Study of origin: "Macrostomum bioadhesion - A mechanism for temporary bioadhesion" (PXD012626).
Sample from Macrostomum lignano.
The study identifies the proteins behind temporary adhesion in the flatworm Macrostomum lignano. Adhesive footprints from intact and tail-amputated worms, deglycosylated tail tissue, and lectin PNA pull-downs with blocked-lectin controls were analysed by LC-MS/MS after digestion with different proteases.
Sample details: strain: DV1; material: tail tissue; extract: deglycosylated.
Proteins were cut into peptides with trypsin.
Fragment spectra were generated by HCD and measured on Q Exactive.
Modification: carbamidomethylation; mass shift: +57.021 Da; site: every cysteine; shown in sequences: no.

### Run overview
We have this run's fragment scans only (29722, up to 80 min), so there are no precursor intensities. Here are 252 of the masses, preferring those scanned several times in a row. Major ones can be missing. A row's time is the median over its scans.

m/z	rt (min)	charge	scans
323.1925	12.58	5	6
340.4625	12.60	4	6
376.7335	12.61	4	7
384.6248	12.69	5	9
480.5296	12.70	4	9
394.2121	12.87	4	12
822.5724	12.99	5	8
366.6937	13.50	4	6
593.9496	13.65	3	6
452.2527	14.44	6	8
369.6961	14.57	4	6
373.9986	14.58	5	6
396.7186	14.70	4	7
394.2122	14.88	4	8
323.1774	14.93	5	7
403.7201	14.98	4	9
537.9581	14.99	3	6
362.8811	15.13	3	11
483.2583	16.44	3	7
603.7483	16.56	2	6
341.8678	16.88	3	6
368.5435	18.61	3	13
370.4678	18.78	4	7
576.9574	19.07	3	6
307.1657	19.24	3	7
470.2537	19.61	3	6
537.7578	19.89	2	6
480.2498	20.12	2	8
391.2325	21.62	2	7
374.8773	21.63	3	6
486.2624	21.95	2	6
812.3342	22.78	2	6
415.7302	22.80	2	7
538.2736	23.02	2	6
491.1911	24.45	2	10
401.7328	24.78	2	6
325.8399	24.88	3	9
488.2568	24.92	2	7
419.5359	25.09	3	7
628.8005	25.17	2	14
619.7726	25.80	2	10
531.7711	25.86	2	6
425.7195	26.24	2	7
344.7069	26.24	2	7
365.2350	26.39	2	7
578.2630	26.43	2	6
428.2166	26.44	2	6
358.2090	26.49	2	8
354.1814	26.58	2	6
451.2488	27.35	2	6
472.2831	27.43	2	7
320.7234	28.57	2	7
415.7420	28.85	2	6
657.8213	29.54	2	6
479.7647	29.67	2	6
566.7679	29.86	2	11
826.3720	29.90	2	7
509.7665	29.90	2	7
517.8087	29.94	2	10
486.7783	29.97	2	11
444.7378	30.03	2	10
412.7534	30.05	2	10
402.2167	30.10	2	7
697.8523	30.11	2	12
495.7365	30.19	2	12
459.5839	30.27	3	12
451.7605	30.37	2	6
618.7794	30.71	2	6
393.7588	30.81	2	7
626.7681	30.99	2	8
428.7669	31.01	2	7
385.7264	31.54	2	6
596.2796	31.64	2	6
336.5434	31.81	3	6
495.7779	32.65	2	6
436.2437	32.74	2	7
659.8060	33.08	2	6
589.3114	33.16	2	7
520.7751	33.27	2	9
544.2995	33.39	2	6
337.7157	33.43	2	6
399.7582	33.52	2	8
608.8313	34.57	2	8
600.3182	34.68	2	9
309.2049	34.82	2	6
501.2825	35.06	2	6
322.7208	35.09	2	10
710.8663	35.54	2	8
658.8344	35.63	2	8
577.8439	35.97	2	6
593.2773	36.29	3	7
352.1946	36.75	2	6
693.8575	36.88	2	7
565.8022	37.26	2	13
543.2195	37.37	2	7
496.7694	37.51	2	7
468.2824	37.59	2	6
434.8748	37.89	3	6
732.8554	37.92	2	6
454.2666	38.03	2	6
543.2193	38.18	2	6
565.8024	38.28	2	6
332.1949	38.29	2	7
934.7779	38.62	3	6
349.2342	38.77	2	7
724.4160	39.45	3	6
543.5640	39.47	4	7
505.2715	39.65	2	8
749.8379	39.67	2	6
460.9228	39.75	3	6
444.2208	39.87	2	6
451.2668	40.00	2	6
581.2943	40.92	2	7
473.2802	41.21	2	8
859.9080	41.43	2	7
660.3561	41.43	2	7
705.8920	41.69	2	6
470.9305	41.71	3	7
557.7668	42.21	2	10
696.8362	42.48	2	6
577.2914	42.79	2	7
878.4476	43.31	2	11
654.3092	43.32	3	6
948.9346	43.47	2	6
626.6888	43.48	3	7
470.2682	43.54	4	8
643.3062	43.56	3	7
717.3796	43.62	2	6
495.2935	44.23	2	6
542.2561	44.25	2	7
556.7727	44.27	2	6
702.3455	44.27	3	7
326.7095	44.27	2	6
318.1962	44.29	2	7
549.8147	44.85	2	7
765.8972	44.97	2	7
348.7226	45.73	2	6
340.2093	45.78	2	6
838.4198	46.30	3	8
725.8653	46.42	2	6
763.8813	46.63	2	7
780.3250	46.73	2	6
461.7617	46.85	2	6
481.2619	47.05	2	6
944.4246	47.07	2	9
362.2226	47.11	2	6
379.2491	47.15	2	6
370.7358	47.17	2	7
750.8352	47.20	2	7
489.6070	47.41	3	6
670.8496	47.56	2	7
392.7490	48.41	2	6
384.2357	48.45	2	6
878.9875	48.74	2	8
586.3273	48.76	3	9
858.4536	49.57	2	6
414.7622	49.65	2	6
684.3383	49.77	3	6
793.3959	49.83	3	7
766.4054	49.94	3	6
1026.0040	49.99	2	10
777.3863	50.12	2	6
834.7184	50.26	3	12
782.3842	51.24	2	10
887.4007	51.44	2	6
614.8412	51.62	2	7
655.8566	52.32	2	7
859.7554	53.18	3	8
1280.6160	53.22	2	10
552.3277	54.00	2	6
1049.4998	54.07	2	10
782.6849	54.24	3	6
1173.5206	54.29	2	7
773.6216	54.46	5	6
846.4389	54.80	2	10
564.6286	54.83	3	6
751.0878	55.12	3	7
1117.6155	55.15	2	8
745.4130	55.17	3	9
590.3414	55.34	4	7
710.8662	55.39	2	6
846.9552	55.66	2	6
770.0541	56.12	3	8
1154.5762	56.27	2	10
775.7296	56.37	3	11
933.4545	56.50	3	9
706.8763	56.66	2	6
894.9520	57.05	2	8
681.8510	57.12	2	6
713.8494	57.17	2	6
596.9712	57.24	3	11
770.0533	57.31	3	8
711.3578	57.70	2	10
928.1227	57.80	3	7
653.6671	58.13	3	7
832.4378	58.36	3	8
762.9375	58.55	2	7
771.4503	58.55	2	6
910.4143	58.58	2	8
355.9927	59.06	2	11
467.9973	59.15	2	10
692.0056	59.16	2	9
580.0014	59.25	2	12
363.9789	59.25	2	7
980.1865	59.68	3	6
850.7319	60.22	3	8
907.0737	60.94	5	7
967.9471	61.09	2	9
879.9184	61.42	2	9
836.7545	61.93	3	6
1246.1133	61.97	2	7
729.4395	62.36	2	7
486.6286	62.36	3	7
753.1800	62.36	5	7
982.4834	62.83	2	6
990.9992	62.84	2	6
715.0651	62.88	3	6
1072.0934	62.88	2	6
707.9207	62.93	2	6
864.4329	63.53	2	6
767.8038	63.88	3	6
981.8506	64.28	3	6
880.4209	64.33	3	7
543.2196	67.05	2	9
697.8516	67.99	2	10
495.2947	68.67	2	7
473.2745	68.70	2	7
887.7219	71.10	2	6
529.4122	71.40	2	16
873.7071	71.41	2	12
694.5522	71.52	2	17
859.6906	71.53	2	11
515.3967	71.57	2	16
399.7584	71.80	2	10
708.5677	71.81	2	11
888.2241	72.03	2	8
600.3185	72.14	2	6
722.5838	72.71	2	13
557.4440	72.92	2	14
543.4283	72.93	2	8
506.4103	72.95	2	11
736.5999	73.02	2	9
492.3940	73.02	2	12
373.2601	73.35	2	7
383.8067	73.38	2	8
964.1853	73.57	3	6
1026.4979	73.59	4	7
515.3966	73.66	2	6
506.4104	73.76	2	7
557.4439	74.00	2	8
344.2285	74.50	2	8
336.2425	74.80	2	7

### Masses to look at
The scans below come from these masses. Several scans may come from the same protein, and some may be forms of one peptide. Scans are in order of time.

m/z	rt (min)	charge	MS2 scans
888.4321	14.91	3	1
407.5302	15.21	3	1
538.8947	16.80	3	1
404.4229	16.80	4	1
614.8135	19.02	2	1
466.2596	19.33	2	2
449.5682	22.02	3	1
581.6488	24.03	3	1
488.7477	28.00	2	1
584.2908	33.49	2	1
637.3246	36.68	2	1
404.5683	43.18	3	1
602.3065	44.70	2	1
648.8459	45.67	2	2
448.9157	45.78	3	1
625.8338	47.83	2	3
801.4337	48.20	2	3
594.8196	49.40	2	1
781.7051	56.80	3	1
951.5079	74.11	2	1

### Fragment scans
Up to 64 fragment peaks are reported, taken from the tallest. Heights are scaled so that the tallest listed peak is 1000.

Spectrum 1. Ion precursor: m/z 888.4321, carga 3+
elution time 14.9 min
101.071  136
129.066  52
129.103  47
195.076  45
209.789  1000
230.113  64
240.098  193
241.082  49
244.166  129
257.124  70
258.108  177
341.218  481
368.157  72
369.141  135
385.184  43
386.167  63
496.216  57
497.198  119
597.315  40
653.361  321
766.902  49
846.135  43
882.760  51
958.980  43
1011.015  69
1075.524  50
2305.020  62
Match: QEQQESQQQQQQQQQKPSQPPK (90%)
Source protein: Nuclear pore complex protein Nup153 (A0A1I8GUE6)
Peak annotations: 101.071 [a1]; 129.103 [y1-H2O]; 230.113 [a2]; 240.098 [b2-H2O]; 241.082 [b2-NH3]; 244.166 [y2]; 257.124 [internal QQ]; 258.108 [b2]; 341.218 [y3]; 368.157 [b3-H2O]; 369.141 [b3-NH3]; 385.184 [internal QQQ]; 386.167 [b3]; 496.216 [b4-H2O]; 497.198 [b4-NH3]; 653.361 [y6]; 882.760 [precursor-NH3+++]; 958.980 [y16-NH3++]; 1011.015 [y17++]; 1075.524 [y18++]

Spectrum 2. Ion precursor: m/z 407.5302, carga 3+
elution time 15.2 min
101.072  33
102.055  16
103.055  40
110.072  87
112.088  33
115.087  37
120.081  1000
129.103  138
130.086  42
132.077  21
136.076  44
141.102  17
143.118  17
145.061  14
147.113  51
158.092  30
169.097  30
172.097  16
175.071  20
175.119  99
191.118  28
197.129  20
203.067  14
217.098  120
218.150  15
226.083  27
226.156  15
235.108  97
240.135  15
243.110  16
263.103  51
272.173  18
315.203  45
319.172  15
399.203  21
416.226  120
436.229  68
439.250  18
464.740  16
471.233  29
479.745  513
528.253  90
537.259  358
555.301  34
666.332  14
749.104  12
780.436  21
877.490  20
Match: FDSGNQRPSGR (99%)
Source protein: TRAF-type domain-containing protein (BOX15_Mlig010453g1, A0A267F8W0)
Peak annotations: 101.072 [Q immonium]; 112.088 [R-NH3 immonium]; 120.081 [F immonium]; 145.061 [internal SG]; 158.092 [y1-NH3]; 175.071 [internal DS-CO]; 175.119 [y1]; 203.067 [internal DS]; 235.108 [a2]; 243.110 [internal NQ]; 263.103 [b2]; 319.172 [y3]; 399.203 [y4-NH3]; 416.226 [y4]; 436.229 [y8++]; 471.233 [y9-NH3++]; 479.745 [y9++]; 528.253 [y10-H2O++]; 537.259 [y10++]; 555.301 [y5-NH3]

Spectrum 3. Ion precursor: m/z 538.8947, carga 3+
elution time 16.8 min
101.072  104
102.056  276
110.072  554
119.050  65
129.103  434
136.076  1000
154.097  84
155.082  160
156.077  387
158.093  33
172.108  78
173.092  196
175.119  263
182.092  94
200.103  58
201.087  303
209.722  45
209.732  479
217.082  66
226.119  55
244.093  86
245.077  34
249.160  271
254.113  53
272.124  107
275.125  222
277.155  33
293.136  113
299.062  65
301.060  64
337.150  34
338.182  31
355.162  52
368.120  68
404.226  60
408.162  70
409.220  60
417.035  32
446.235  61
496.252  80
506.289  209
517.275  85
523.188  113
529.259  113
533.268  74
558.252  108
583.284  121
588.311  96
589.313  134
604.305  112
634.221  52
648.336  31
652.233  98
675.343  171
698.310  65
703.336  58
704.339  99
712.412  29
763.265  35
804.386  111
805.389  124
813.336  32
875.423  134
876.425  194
Match: YLKNEADEEDDHH (99%)
Source protein: Glycine cleavage system H protein (A0A1I8H0W8)
Peak annotations: 102.056 [E immonium]; 110.072 [H immonium]; 136.076 [Y immonium]; 156.077 [y1]; 249.160 [a2]; 275.125 [y2-H2O]; 277.155 [b2]; 293.136 [y2]; 368.120 [internal DDH]; 408.162 [y3]; 523.188 [y4]; 634.221 [y5-H2O]; 648.336 [b5]; 652.233 [y5]; 763.265 [y6-H2O]
Another precursor seems to contribute: QAATDAAAAER (2+, m/z 537.76): 175.119 [y1]; 200.103 [b2]; 446.235 [y4]; 517.275 [y5]; 558.252 [b6]; 588.311 [y6]; 703.336 [y7]; 804.386 [y8]; 875.423 [y9]

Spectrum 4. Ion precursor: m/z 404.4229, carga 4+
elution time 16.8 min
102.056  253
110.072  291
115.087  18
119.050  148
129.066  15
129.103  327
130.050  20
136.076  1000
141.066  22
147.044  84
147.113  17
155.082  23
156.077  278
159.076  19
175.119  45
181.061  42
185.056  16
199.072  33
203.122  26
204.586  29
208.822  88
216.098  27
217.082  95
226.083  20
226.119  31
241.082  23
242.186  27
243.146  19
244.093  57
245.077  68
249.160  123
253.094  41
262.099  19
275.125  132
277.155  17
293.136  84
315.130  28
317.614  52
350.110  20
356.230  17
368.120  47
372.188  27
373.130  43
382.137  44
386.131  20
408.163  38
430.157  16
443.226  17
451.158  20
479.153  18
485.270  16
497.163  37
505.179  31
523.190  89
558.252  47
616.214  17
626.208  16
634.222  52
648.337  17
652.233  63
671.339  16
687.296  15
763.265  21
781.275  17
Same neutral mass as scan 3, at another charge and at about the same time. Recurring here: that scan's b2, b5, y1, y2, y3, y4 and y5.
Match: YLKNEADEEDDHH (99%)
Source protein: Glycine cleavage system H protein (A0A1I8H0W8)
Peak annotations: 102.056 [E immonium]; 110.072 [H immonium]; 136.076 [Y immonium]; 156.077 [y1]; 204.586 [y3++]; 216.098 [internal NE-CO]; 217.082 [internal DE-CO]; 226.083 [internal NE-H2O]; 242.186 [internal LK]; 243.146 [internal KN]; 244.093 [internal NE]; 245.077 [internal DE]; 249.160 [a2]; 253.094 [y4-H2O++]; 262.099 [y4++]; 275.125 [y2-H2O]; 277.155 [b2]; 293.136 [y2]; 315.130 [internal NEA]; 317.614 [y5-H2O++]; 356.230 [internal LKN]; 368.120 [internal DDH]; 372.188 [internal KNE]; 382.137 [y6-H2O++]; 408.163 [y3]; 430.157 [internal NEAD]; 443.226 [internal KNEA]; 485.270 [internal LKNE]; 497.163 [internal EDDH]; 505.179 [y4-H2O]; 523.190 [y4]; 634.222 [y5-H2O]; 648.337 [b5]; 652.233 [y5]; 763.265 [y6-H2O]; 781.275 [y6]

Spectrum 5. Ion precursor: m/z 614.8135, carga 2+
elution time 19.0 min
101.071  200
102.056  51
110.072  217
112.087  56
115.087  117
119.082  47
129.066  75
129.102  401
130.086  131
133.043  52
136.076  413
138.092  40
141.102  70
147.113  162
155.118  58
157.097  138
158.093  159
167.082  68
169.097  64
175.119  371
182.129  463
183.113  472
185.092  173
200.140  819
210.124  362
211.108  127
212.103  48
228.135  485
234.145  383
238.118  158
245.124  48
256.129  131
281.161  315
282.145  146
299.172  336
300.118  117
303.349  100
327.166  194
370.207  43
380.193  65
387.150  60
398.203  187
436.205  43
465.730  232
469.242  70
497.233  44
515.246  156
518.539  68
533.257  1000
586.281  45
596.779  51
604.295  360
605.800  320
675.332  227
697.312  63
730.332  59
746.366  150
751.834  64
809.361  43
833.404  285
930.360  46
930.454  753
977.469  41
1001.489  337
Match: QVAPSAAAPSDSK (99%)
Source protein: Nuclear pore complex protein Nup153 (A0A1I8GUE6)
Peak annotations: 101.071 [a1]; 129.102 [y1-H2O]; 130.086 [y1-NH3]; 141.102 [internal AP-CO]; 147.113 [y1]; 157.097 [internal PS-CO]; 167.082 [internal PS-H2O]; 169.097 [internal AP]; 185.092 [internal PS]; 200.140 [a2]; 210.124 [b2-H2O]; 211.108 [b2-NH3]; 228.135 [b2]; 234.145 [y2]; 238.118 [internal APS-H2O]; 256.129 [internal APS]; 281.161 [b3-H2O]; 282.145 [b3-NH3]; 299.172 [b3]; 300.118 [internal PSD]; 327.166 [internal APSA]; 387.150 [internal PSDS]; 398.203 [internal PSAAA]; 436.205 [y4]; 465.730 [y10++]; 515.246 [y5-H2O]; 533.257 [y5]; 586.281 [y6-H2O]; 604.295 [y6]; 675.332 [y7]; 746.366 [y8]; 833.404 [y9]; 930.454 [y10]; 977.469 [b11-H2O]; 1001.489 [y11]

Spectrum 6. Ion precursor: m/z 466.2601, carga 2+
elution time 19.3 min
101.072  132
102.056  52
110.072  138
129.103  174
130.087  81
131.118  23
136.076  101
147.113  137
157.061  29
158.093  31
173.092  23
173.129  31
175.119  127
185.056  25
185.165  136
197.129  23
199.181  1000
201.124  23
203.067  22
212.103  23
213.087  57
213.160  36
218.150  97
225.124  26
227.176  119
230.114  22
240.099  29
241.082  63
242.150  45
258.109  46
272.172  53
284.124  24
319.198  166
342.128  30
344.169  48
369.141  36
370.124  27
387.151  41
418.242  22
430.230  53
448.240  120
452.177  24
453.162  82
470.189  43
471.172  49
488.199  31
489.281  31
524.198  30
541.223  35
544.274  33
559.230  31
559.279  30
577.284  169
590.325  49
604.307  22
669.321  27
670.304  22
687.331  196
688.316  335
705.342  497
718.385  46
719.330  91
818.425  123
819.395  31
Match: LIQEETAK (99%)
Source protein: Peptidase_M24 domain-containing protein (A0A1I8HA57)
Peak annotations: 101.072 [Q immonium]; 102.056 [E immonium]; 129.103 [y1-H2O]; 130.087 [y1-NH3]; 147.113 [y1]; 173.092 [internal TA]; 199.181 [a2]; 201.124 [y2-NH3]; 218.150 [y2]; 227.176 [b2]; 230.114 [internal QE-CO]; 240.099 [internal QE-H2O]; 242.150 [internal IQ]; 258.109 [internal QE]; 319.198 [y3]; 344.169 [y6-H2O++]; 369.141 [internal QEE-H2O]; 387.151 [internal QEE]; 430.230 [y4-H2O]; 448.240 [y4]; 488.199 [internal QEET]; 559.279 [y5-H2O]; 577.284 [y5]; 687.331 [y6-H2O]; 688.316 [y6-NH3]; 705.342 [y6]; 818.425 [y7]

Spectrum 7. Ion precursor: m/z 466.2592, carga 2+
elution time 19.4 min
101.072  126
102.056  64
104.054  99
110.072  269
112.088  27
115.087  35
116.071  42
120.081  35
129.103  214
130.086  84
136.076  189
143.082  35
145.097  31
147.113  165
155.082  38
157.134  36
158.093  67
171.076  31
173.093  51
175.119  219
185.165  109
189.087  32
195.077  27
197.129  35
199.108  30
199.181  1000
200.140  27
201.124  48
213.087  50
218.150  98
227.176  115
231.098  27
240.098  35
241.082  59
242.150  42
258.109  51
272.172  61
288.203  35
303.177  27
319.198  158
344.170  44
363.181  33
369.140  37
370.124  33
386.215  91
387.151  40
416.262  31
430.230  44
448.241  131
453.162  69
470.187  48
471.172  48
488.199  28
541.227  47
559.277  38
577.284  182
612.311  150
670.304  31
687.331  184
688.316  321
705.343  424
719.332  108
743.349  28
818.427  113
Same precursor as scan 6 and at about the same time. The peaks in common include that scan's b2, y1, y2, y3, y4, y5, y6 and y7.
Match: LIQEETAK (99%)
Source protein: Peptidase_M24 domain-containing protein (A0A1I8HA57)
Peak annotations: 101.072 [Q immonium]; 102.056 [E immonium]; 129.103 [y1-H2O]; 130.086 [y1-NH3]; 145.097 [internal TA-CO]; 147.113 [y1]; 155.082 [internal TA-H2O]; 173.093 [internal TA]; 199.181 [a2]; 200.140 [y2-H2O]; 201.124 [y2-NH3]; 213.087 [internal ET-H2O]; 218.150 [y2]; 227.176 [b2]; 231.098 [internal ET]; 240.098 [internal QE-H2O]; 242.150 [internal IQ]; 258.109 [internal QE]; 319.198 [y3]; 344.170 [y6-H2O++]; 369.140 [internal QEE-H2O]; 387.151 [internal QEE]; 430.230 [y4-H2O]; 448.241 [y4]; 488.199 [internal QEET]; 559.277 [y5-H2O]; 577.284 [y5]; 687.331 [y6-H2O]; 688.316 [y6-NH3]; 705.343 [y6]; 818.427 [y7]

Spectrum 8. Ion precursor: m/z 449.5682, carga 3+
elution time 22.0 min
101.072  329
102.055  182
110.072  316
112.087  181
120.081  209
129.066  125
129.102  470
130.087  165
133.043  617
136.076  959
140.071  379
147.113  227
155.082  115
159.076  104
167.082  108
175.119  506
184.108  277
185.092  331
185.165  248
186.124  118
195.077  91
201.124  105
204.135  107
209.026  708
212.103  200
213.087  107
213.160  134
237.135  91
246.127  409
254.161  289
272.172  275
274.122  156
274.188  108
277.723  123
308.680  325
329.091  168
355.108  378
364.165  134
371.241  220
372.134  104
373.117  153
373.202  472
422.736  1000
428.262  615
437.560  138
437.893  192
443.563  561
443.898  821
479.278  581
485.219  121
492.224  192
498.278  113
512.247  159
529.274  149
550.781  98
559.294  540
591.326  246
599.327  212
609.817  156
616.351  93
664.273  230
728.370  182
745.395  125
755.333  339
Match: QTCLVETSRPR (99%)
Source protein: RRM domain-containing protein (BOX15_Mlig022350g1, A0A267DRC2)
Peak annotations: 101.072 [a1]; 102.055 [E immonium]; 112.087 [R-NH3 immonium]; 133.043 [C(cam) immonium]; 175.119 [y1]; 212.103 [b2-H2O]; 213.087 [b2-NH3]; 254.161 [y2-H2O]; 272.172 [y2]; 308.680 [y5++]; 372.134 [b3-H2O]; 373.117 [b3-NH3]; 373.202 [y6++]; 422.736 [y7++]; 443.563 [precursor-H2O+++]; 443.898 [precursor-H2O+++ M+1]; 479.278 [y8++]; 485.219 [b4-H2O]; 498.278 [y4-NH3]; 550.781 [y9-NH3++]; 559.294 [y9++]; 599.327 [y5-NH3]; 609.817 [y10++]; 616.351 [y5]; 728.370 [y6-NH3]; 745.395 [y6]

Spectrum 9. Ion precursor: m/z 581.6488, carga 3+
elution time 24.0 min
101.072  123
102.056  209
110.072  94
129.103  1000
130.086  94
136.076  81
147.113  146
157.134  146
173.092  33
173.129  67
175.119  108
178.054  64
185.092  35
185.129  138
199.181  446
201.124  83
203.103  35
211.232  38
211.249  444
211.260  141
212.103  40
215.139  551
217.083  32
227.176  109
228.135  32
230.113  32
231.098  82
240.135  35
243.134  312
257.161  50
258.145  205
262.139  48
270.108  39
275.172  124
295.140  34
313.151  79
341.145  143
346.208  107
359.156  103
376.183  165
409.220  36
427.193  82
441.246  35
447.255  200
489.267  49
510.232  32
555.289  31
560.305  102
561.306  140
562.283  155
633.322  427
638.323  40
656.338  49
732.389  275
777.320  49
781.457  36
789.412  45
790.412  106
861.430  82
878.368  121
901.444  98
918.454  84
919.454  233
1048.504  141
Match: LLKPGGTNTEVADTAQK (99%)
Source protein: Peptidase_M24 domain-containing protein (A0A1I8HA57)
Peak annotations: 101.072 [Q immonium]; 102.056 [E immonium]; 129.103 [y1-H2O]; 130.086 [y1-NH3]; 147.113 [y1]; 199.181 [a2]; 212.103 [internal PGG]; 227.176 [b2]; 257.161 [y2-H2O]; 258.145 [y2-NH3]; 275.172 [y2]; 313.151 [internal PGGT]; 346.208 [y3]; 359.156 [internal ADTA]; 427.193 [internal PGGTN]; 447.255 [y4]; 562.283 [y5]; 633.322 [y6]; 732.389 [y7]; 781.457 [b8]; 861.430 [y8]

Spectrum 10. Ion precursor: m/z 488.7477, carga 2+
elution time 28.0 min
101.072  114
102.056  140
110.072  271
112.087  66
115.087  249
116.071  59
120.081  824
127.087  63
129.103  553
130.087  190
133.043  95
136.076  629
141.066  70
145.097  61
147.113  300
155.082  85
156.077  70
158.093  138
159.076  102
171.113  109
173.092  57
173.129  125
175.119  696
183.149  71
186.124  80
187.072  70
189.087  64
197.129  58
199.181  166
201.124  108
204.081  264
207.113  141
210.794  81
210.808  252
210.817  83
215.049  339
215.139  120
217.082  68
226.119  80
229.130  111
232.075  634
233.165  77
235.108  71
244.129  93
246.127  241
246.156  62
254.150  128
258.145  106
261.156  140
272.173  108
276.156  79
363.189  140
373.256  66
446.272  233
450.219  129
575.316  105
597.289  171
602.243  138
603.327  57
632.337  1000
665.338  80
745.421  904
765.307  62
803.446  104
Match: ACLGESLAR (99%)
Source protein: Cytochrome P450 (A0A1I8IS56)
Peak annotations: 102.056 [E immonium]; 112.087 [R-NH3 immonium]; 133.043 [C(cam) immonium]; 158.093 [y1-NH3]; 175.119 [y1]; 204.081 [a2]; 229.130 [y2-NH3]; 232.075 [b2]; 246.156 [y2]; 446.272 [y4]; 575.316 [y5]; 632.337 [y6]; 745.421 [y7]

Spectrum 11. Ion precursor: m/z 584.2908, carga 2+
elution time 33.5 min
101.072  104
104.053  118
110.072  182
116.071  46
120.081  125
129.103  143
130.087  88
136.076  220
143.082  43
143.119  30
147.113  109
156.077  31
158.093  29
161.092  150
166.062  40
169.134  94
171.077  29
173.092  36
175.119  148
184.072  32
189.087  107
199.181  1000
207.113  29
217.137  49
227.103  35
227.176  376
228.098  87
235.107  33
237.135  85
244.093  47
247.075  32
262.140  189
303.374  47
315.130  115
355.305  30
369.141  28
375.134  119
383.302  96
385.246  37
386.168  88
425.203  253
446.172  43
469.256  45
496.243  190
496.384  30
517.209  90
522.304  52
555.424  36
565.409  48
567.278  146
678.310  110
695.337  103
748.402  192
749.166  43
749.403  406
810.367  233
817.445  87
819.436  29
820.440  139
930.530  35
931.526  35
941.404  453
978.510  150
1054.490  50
Match: LLMDQAAYDK (99%)
Source protein: Glycine cleavage system H protein (A0A1I8H0W8)
Peak annotations: 101.072 [Q immonium]; 104.053 [M immonium]; 129.103 [y1-H2O]; 130.087 [y1-NH3]; 136.076 [Y immonium]; 143.082 [internal AA]; 147.113 [y1]; 199.181 [a2]; 207.113 [internal AY-CO]; 227.176 [b2]; 235.107 [internal AY]; 244.093 [internal DQ]; 247.075 [internal MD]; 262.140 [y2]; 315.130 [internal DQA]; 375.134 [internal MDQ]; 386.168 [internal DQAA]; 425.203 [y3]; 446.172 [internal MDQA]; 496.243 [y4]; 567.278 [y5]; 678.310 [y6-NH3]; 695.337 [y6]; 810.367 [y7]; 941.404 [y8]; 1054.490 [y9]

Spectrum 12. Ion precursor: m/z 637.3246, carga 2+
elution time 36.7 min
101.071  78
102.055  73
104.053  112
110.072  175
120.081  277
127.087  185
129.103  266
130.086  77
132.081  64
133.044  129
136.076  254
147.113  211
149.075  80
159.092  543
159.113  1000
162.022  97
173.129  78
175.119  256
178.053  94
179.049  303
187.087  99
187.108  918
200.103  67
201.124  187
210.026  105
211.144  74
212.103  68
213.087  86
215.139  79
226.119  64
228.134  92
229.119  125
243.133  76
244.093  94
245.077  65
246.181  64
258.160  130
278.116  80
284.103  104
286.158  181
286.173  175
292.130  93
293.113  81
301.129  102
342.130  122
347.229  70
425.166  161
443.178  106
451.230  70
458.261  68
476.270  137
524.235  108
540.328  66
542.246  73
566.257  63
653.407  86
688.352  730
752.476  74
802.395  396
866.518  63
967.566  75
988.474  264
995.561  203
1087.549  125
Match: SVVWNPDETVK (99%)
Source protein: Peptidase_M24 domain-containing protein (A0A1I8HA57)
Peak annotations: 102.055 [E immonium]; 129.103 [y1-H2O]; 130.086 [y1-NH3]; 147.113 [y1]; 159.092 [W immonium]; 159.113 [a2]; 173.129 [internal TV-CO]; 187.108 [b2]; 201.124 [internal TV]; 212.103 [internal NP]; 213.087 [internal PD]; 245.077 [internal DE]; 246.181 [y2]; 258.160 [internal VW-CO]; 286.158 [internal VW]; 286.173 [b3]; 301.129 [internal WN]; 342.130 [internal PDE]; 347.229 [y3]; 443.178 [internal PDET]; 458.261 [y4-H2O]; 476.270 [y4]; 542.246 [internal PDETV]; 688.352 [y6]; 802.395 [y7]; 988.474 [y8]; 1087.549 [y9]

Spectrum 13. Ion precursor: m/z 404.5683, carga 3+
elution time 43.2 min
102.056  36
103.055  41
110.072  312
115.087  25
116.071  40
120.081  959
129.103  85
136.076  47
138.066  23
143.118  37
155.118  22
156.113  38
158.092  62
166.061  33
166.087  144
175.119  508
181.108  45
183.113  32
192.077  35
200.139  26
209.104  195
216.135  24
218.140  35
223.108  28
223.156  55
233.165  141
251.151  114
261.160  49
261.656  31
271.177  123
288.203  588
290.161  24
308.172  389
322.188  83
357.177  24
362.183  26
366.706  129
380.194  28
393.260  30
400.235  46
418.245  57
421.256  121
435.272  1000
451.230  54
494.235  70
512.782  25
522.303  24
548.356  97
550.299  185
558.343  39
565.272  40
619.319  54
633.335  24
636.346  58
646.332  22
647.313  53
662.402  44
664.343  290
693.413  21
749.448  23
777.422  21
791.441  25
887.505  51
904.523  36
Match: VAHLENIFLR (99%)
Source protein: Small nuclear ribonucleoprotein Sm D3 (A0A1I8HB16)
Peak annotations: 102.056 [E immonium]; 110.072 [H immonium]; 120.081 [F immonium]; 143.118 [a2]; 158.092 [y1-NH3]; 175.119 [y1]; 181.108 [internal AH-CO]; 209.104 [internal AH]; 218.140 [y3++]; 223.156 [internal HL-CO]; 233.165 [internal IF-CO]; 251.151 [internal HL]; 261.160 [internal IF]; 271.177 [y2-NH3]; 288.203 [y2]; 290.161 [b3-H2O]; 308.172 [b3]; 322.188 [internal AHL]; 357.177 [internal LEN]; 362.183 [internal HLE-H2O]; 380.194 [internal HLE]; 393.260 [a4]; 418.245 [y3-NH3]; 421.256 [b4]; 435.272 [y3]; 451.230 [internal AHLE]; 494.235 [internal HLEN]; 512.782 [y8-NH3++]; 522.303 [a5]; 548.356 [y4]; 550.299 [b5]; 636.346 [a6]; 646.332 [b6-H2O]; 647.313 [b6-NH3]; 662.402 [y5]; 664.343 [b6]; 777.422 [b7]; 791.441 [y6]; 887.505 [y7-NH3]; 904.523 [y7]

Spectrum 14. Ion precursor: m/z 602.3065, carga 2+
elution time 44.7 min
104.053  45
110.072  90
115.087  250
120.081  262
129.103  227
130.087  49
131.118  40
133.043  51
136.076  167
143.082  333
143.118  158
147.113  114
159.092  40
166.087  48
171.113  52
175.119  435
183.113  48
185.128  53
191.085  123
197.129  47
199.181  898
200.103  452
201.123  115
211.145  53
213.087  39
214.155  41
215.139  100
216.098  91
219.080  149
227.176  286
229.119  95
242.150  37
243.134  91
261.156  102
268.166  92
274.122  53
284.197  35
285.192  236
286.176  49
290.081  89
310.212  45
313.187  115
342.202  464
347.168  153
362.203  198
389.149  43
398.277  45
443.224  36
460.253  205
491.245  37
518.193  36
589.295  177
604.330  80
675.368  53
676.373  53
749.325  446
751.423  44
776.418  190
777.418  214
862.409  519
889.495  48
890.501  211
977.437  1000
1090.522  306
Match: ILDLCELGDR (99%)
Source protein: Peptidase_M24 domain-containing protein (A0A1I8HA57)
Peak annotations: 133.043 [C(cam) immonium]; 143.118 [internal LG-CO]; 171.113 [internal LG]; 175.119 [y1]; 199.181 [a2]; 201.123 [internal LD-CO]; 215.139 [internal EL-CO]; 227.176 [b2]; 229.119 [internal LD]; 243.134 [internal EL]; 274.122 [internal LC]; 290.081 [internal CE]; 342.202 [b3]; 347.168 [y3]; 389.149 [internal DLC]; 443.224 [y4-NH3]; 460.253 [y4]; 518.193 [internal DLCE]; 589.295 [y5]; 749.325 [y6]; 862.409 [y7]; 977.437 [y8]; 1090.522 [y9]
Another precursor seems to contribute: AAGLLTALETNK (2+, m/z 601.34): 143.082 [b2]; 147.113 [y1]; 200.103 [b3]; 261.156 [y2]; 313.187 [b4]; 362.203 [y3]; 491.245 [y4]; 604.330 [y5]; 675.368 [y6]; 776.418 [y7]; 889.495 [y8]

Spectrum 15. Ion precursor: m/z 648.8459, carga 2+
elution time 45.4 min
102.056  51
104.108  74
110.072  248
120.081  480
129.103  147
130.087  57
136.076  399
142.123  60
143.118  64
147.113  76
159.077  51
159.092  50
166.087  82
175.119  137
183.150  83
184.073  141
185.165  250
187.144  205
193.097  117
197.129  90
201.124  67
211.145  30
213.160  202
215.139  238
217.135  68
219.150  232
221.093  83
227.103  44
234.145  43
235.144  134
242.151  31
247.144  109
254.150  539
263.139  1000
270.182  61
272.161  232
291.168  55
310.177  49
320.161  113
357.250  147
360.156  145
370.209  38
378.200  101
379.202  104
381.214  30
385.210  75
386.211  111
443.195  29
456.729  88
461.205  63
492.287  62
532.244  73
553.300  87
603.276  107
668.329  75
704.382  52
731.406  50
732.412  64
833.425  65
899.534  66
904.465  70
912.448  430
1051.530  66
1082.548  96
Match: ITGLPFDTAAYK (99%)
Source protein: Peptidase_M24 domain-containing protein (A0A1I8HA57)
Peak annotations: 120.081 [F immonium]; 129.103 [y1-H2O]; 130.087 [y1-NH3]; 136.076 [Y immonium]; 147.113 [y1]; 187.144 [a2]; 197.129 [b2-H2O]; 215.139 [b2]; 254.150 [b3-H2O]; 272.161 [b3]; 310.177 [y2]; 360.156 [internal PFD]; 381.214 [y3]; 456.729 [y8++]; 461.205 [internal PFDT]; 532.244 [internal PFDTA]; 553.300 [y5]; 603.276 [internal PFDTAA]; 668.329 [y6]; 912.448 [y8]; 1082.548 [y10]

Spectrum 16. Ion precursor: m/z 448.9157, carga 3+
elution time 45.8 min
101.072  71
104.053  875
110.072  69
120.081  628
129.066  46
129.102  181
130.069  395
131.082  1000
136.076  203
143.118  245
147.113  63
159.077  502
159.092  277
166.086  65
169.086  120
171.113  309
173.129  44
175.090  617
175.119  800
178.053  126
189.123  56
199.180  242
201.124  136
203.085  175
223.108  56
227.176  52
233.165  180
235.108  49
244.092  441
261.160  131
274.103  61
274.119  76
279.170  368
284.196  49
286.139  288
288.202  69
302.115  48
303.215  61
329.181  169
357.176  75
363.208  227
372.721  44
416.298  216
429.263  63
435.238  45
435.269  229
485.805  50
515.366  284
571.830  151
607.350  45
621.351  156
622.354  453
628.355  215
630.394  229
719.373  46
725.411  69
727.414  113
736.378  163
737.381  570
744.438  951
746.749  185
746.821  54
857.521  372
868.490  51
Match: MAGDLINDVLKR (99%)
Source protein: Peptidase_M24 domain-containing protein (A0A1I8HA57)
Peak annotations: 104.053 [M immonium]; 175.090 [a2]; 175.119 [y1]; 203.085 [b2]; 244.092 [internal AGD]; 286.139 [internal GDL]; 303.215 [y2]; 357.176 [internal AGDL]; 372.721 [y6++]; 416.298 [y3]; 429.263 [y7++]; 485.805 [y8++]; 515.366 [y4]; 571.830 [y10++]; 607.350 [y11++]; 630.394 [y5]; 727.414 [y6-NH3]; 744.438 [y6]; 857.521 [y7]

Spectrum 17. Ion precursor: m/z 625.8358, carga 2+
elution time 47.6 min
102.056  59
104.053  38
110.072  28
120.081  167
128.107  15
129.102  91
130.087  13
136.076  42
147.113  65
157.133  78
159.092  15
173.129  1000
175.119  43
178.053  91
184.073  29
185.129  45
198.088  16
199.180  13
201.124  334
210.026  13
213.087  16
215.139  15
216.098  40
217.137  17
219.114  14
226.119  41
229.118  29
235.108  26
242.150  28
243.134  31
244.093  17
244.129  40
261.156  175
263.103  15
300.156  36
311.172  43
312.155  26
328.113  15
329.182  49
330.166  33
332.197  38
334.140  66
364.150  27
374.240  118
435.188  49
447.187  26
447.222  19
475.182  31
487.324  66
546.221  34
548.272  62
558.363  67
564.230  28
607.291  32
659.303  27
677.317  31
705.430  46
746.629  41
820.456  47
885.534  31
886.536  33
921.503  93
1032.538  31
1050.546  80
Match: SLETDFALINK (99%)
Source protein: Glycine cleavage system H protein (A0A1I8H0W8)
Peak annotations: 102.056 [E immonium]; 120.081 [F immonium]; 129.102 [y1-H2O]; 130.087 [y1-NH3]; 147.113 [y1]; 157.133 [internal AL-CO]; 173.129 [a2]; 185.129 [internal AL]; 201.124 [b2]; 215.139 [internal LE-CO]; 219.114 [internal FA]; 235.108 [internal DF-CO]; 243.134 [internal LE]; 244.129 [y2-NH3]; 261.156 [y2]; 263.103 [internal DF]; 312.155 [b3-H2O]; 330.166 [b3]; 332.197 [internal FAL]; 334.140 [internal DFA]; 364.150 [internal TDF]; 374.240 [y3]; 435.188 [internal TDFA]; 447.222 [internal DFAL]; 487.324 [y4]; 558.363 [y5]; 705.430 [y6]; 820.456 [y7]; 921.503 [y8]; 1032.538 [y9-H2O]; 1050.546 [y9]

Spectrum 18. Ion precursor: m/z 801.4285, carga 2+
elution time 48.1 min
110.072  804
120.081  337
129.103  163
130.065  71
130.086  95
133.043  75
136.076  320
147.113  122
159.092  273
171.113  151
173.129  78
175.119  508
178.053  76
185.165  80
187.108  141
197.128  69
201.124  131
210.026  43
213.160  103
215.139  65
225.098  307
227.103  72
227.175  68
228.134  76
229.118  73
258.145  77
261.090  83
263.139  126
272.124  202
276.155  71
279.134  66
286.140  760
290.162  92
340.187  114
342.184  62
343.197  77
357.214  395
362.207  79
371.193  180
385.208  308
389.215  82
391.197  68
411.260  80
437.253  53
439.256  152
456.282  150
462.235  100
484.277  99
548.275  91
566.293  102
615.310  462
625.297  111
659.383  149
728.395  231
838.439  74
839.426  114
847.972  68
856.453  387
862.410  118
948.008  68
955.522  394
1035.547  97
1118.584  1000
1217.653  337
Match: LGDVVYVQLPEVDR (99%)
Source protein: Glycine cleavage system H protein (A0A1I8H0W8)
Peak annotations: 136.076 [Y immonium]; 171.113 [b2]; 175.119 [y1]; 201.124 [internal EV-CO]; 227.103 [internal PE]; 228.134 [internal VQ]; 229.118 [internal EV]; 258.145 [a3]; 263.139 [internal VY]; 272.124 [internal GDV]; 286.140 [b3]; 340.187 [internal LPE]; 357.214 [a4]; 362.207 [internal VVY]; 371.193 [internal GDVV]; 385.208 [b4]; 389.215 [y3]; 391.197 [internal YVQ]; 439.256 [internal LPEV]; 456.282 [a5]; 484.277 [b5]; 615.310 [y5]; 728.395 [y6]; 838.439 [y7-H2O]; 839.426 [y7-NH3]; 856.453 [y7]; 955.522 [y8]; 1118.584 [y9]; 1217.653 [y10]

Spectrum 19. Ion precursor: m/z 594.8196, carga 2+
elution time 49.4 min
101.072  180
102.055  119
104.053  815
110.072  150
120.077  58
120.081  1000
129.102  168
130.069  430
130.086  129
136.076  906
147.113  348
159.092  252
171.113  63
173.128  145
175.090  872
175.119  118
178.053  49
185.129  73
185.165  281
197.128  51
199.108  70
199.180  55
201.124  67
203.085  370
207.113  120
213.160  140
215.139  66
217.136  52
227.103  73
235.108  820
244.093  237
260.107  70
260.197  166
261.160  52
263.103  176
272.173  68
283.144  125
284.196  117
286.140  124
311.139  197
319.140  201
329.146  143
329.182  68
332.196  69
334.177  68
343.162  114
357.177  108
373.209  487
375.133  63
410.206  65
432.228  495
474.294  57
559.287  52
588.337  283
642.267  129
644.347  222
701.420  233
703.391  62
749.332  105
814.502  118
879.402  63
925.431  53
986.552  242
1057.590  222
Compared with scan 16, the neutral mass is about 156.10 Da lighter. The peaks in common include that scan's b2. Moved by the same mass: scan 16's y2 to 147.113 (y1 here), y3 to 260.197 (y2 here), y5 to 474.294 (y4 here), y6 to 588.337 (y5 here), y7 to 701.420 (y6 here).
Match: MAGDLINDVLK (99%)
Source protein: Peptidase_M24 domain-containing protein (A0A1I8HA57)
Peak annotations: 104.053 [M immonium]; 129.102 [y1-H2O]; 130.086 [y1-NH3]; 147.113 [y1]; 175.090 [a2]; 203.085 [b2]; 244.093 [internal AGD]; 260.107 [b3]; 260.197 [y2]; 286.140 [internal GDL]; 329.146 [internal NDV]; 343.162 [internal IND]; 357.177 [internal AGDL]; 375.133 [b4]; 474.294 [y4]; 588.337 [y5]; 701.420 [y6]; 814.502 [y7]; 986.552 [y9]; 1057.590 [y10]

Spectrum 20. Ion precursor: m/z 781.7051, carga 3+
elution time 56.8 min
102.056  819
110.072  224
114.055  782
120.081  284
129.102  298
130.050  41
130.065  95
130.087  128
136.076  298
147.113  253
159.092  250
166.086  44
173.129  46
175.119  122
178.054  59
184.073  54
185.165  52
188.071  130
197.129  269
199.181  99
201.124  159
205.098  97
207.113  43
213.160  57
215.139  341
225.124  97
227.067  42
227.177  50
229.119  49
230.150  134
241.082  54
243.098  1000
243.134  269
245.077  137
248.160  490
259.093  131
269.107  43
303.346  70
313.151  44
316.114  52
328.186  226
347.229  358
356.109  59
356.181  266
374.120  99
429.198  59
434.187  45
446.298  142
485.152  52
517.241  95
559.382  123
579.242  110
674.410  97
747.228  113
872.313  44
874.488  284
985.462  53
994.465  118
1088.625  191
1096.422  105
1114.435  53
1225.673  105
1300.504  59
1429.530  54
Match: (ac)-AEIEEDEEMHTIAEDIVVTK (99%)
Source protein: Peptidase_M24 domain-containing protein (A0A1I8HA57)
Peak annotations: 102.056 [E immonium]; 110.072 [H immonium]; 114.055 [b1]; 129.102 [y1-H2O]; 130.087 [y1-NH3]; 147.113 [y1]; 173.129 [internal VT-CO]; 185.165 [internal IV-CO]; 201.124 [internal VT]; 213.160 [internal IV]; 215.139 [y4-NH3++]; 225.124 [internal EI-H2O]; 227.067 [internal ED-H2O]; 229.119 [internal DI]; 230.150 [y2-H2O]; 241.082 [internal EE-H2O]; 243.098 [b2]; 243.134 [internal EI]; 245.077 [internal ED]; 248.160 [y2]; 259.093 [internal EE]; 269.107 [internal MH]; 316.114 [internal AED]; 328.186 [a3]; 347.229 [y3]; 356.109 [internal EED-H2O]; 356.181 [b3]; 374.120 [internal EED]; 429.198 [internal IAED]; 446.298 [y4]; 559.382 [y5]; 674.410 [y6]; 874.488 [y8]; 985.462 [y17-H2O++]; 994.465 [y17++]; 1088.625 [y10]; 1225.673 [y11]

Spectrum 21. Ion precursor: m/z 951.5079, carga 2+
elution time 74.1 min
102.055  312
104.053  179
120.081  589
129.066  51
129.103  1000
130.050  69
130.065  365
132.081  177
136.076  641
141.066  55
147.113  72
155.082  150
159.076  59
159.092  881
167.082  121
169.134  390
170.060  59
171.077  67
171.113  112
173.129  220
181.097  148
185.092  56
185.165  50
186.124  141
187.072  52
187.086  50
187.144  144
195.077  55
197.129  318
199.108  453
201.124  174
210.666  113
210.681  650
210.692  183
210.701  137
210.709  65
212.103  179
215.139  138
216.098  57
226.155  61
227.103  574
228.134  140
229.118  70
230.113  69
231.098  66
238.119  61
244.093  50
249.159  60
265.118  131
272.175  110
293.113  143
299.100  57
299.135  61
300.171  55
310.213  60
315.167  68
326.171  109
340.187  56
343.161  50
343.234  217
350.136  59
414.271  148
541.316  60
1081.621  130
Match: unassigned

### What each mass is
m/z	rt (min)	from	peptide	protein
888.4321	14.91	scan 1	QEQQESQQQQQQQQQKPSQPPK	Nuclear pore complex protein Nup153 (A0A1I8GUE6)
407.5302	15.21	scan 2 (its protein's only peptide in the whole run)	FDSGNQRPSGR	TRAF-type domain-containing protein (A0A267F8W0) (rests on one peptide)
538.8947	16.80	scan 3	YLKNEADEEDDHH	Glycine cleavage system H protein (A0A1I8H0W8)
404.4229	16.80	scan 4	YLKNEADEEDDHH	Glycine cleavage system H protein (A0A1I8H0W8)
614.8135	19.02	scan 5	QVAPSAAAPSDSK	Nuclear pore complex protein Nup153 (A0A1I8GUE6)
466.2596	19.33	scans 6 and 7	LIQEETAK	Peptidase_M24 domain-containing protein (A0A1I8HA57)
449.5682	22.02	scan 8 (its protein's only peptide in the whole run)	QTCLVETSRPR	RRM domain-containing protein (A0A267DRC2) (rests on one peptide)
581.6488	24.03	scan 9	LLKPGGTNTEVADTAQK	Peptidase_M24 domain-containing protein (A0A1I8HA57)
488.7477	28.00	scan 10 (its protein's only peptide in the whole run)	ACLGESLAR	Cytochrome P450 (A0A1I8IS56) (rests on one peptide)
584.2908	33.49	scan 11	LLMDQAAYDK	Glycine cleavage system H protein (A0A1I8H0W8)
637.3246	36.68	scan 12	SVVWNPDETVK	Peptidase_M24 domain-containing protein (A0A1I8HA57)
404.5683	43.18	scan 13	VAHLENIFLR	Small nuclear ribonucleoprotein Sm D3 (A0A1I8HB16)
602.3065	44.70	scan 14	ILDLCELGDR	Peptidase_M24 domain-containing protein (A0A1I8HA57)
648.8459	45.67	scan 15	ITGLPFDTAAYK	Peptidase_M24 domain-containing protein (A0A1I8HA57)
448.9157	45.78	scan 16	MAGDLINDVLKR	Peptidase_M24 domain-containing protein (A0A1I8HA57)
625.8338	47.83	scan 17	SLETDFALINK	Glycine cleavage system H protein (A0A1I8H0W8)
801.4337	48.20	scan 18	LGDVVYVQLPEVDR	Glycine cleavage system H protein (A0A1I8H0W8)
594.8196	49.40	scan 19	MAGDLINDVLK	Peptidase_M24 domain-containing protein (A0A1I8HA57)
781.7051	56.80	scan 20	(ac)-AEIEEDEEMHTIAEDIVVTK	Peptidase_M24 domain-containing protein (A0A1I8HA57)
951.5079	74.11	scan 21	unknown	-

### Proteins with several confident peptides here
- Scans 1 and 5: 2 peptides of Nuclear pore complex protein Nup153 (A0A1I8GUE6). These scans cover residues 2504-2516 and 3175-3196 of its 3428 residues.
- Scans 3, 4, 11, 17 and 18: 4 peptides of Glycine cleavage system H protein (A0A1I8H0W8). These scans cover residues 77-90, 124-134 and 155-177 of its 177 residues.
- Scans 6, 7, 9, 12, 14, 15, 16, 19 and 20: 8 peptides of Peptidase_M24 domain-containing protein (A0A1I8HA57). These scans cover residues 2-21, 24-35, 46-63, 158-174, 202-212 and 334-345 of its 391 residues.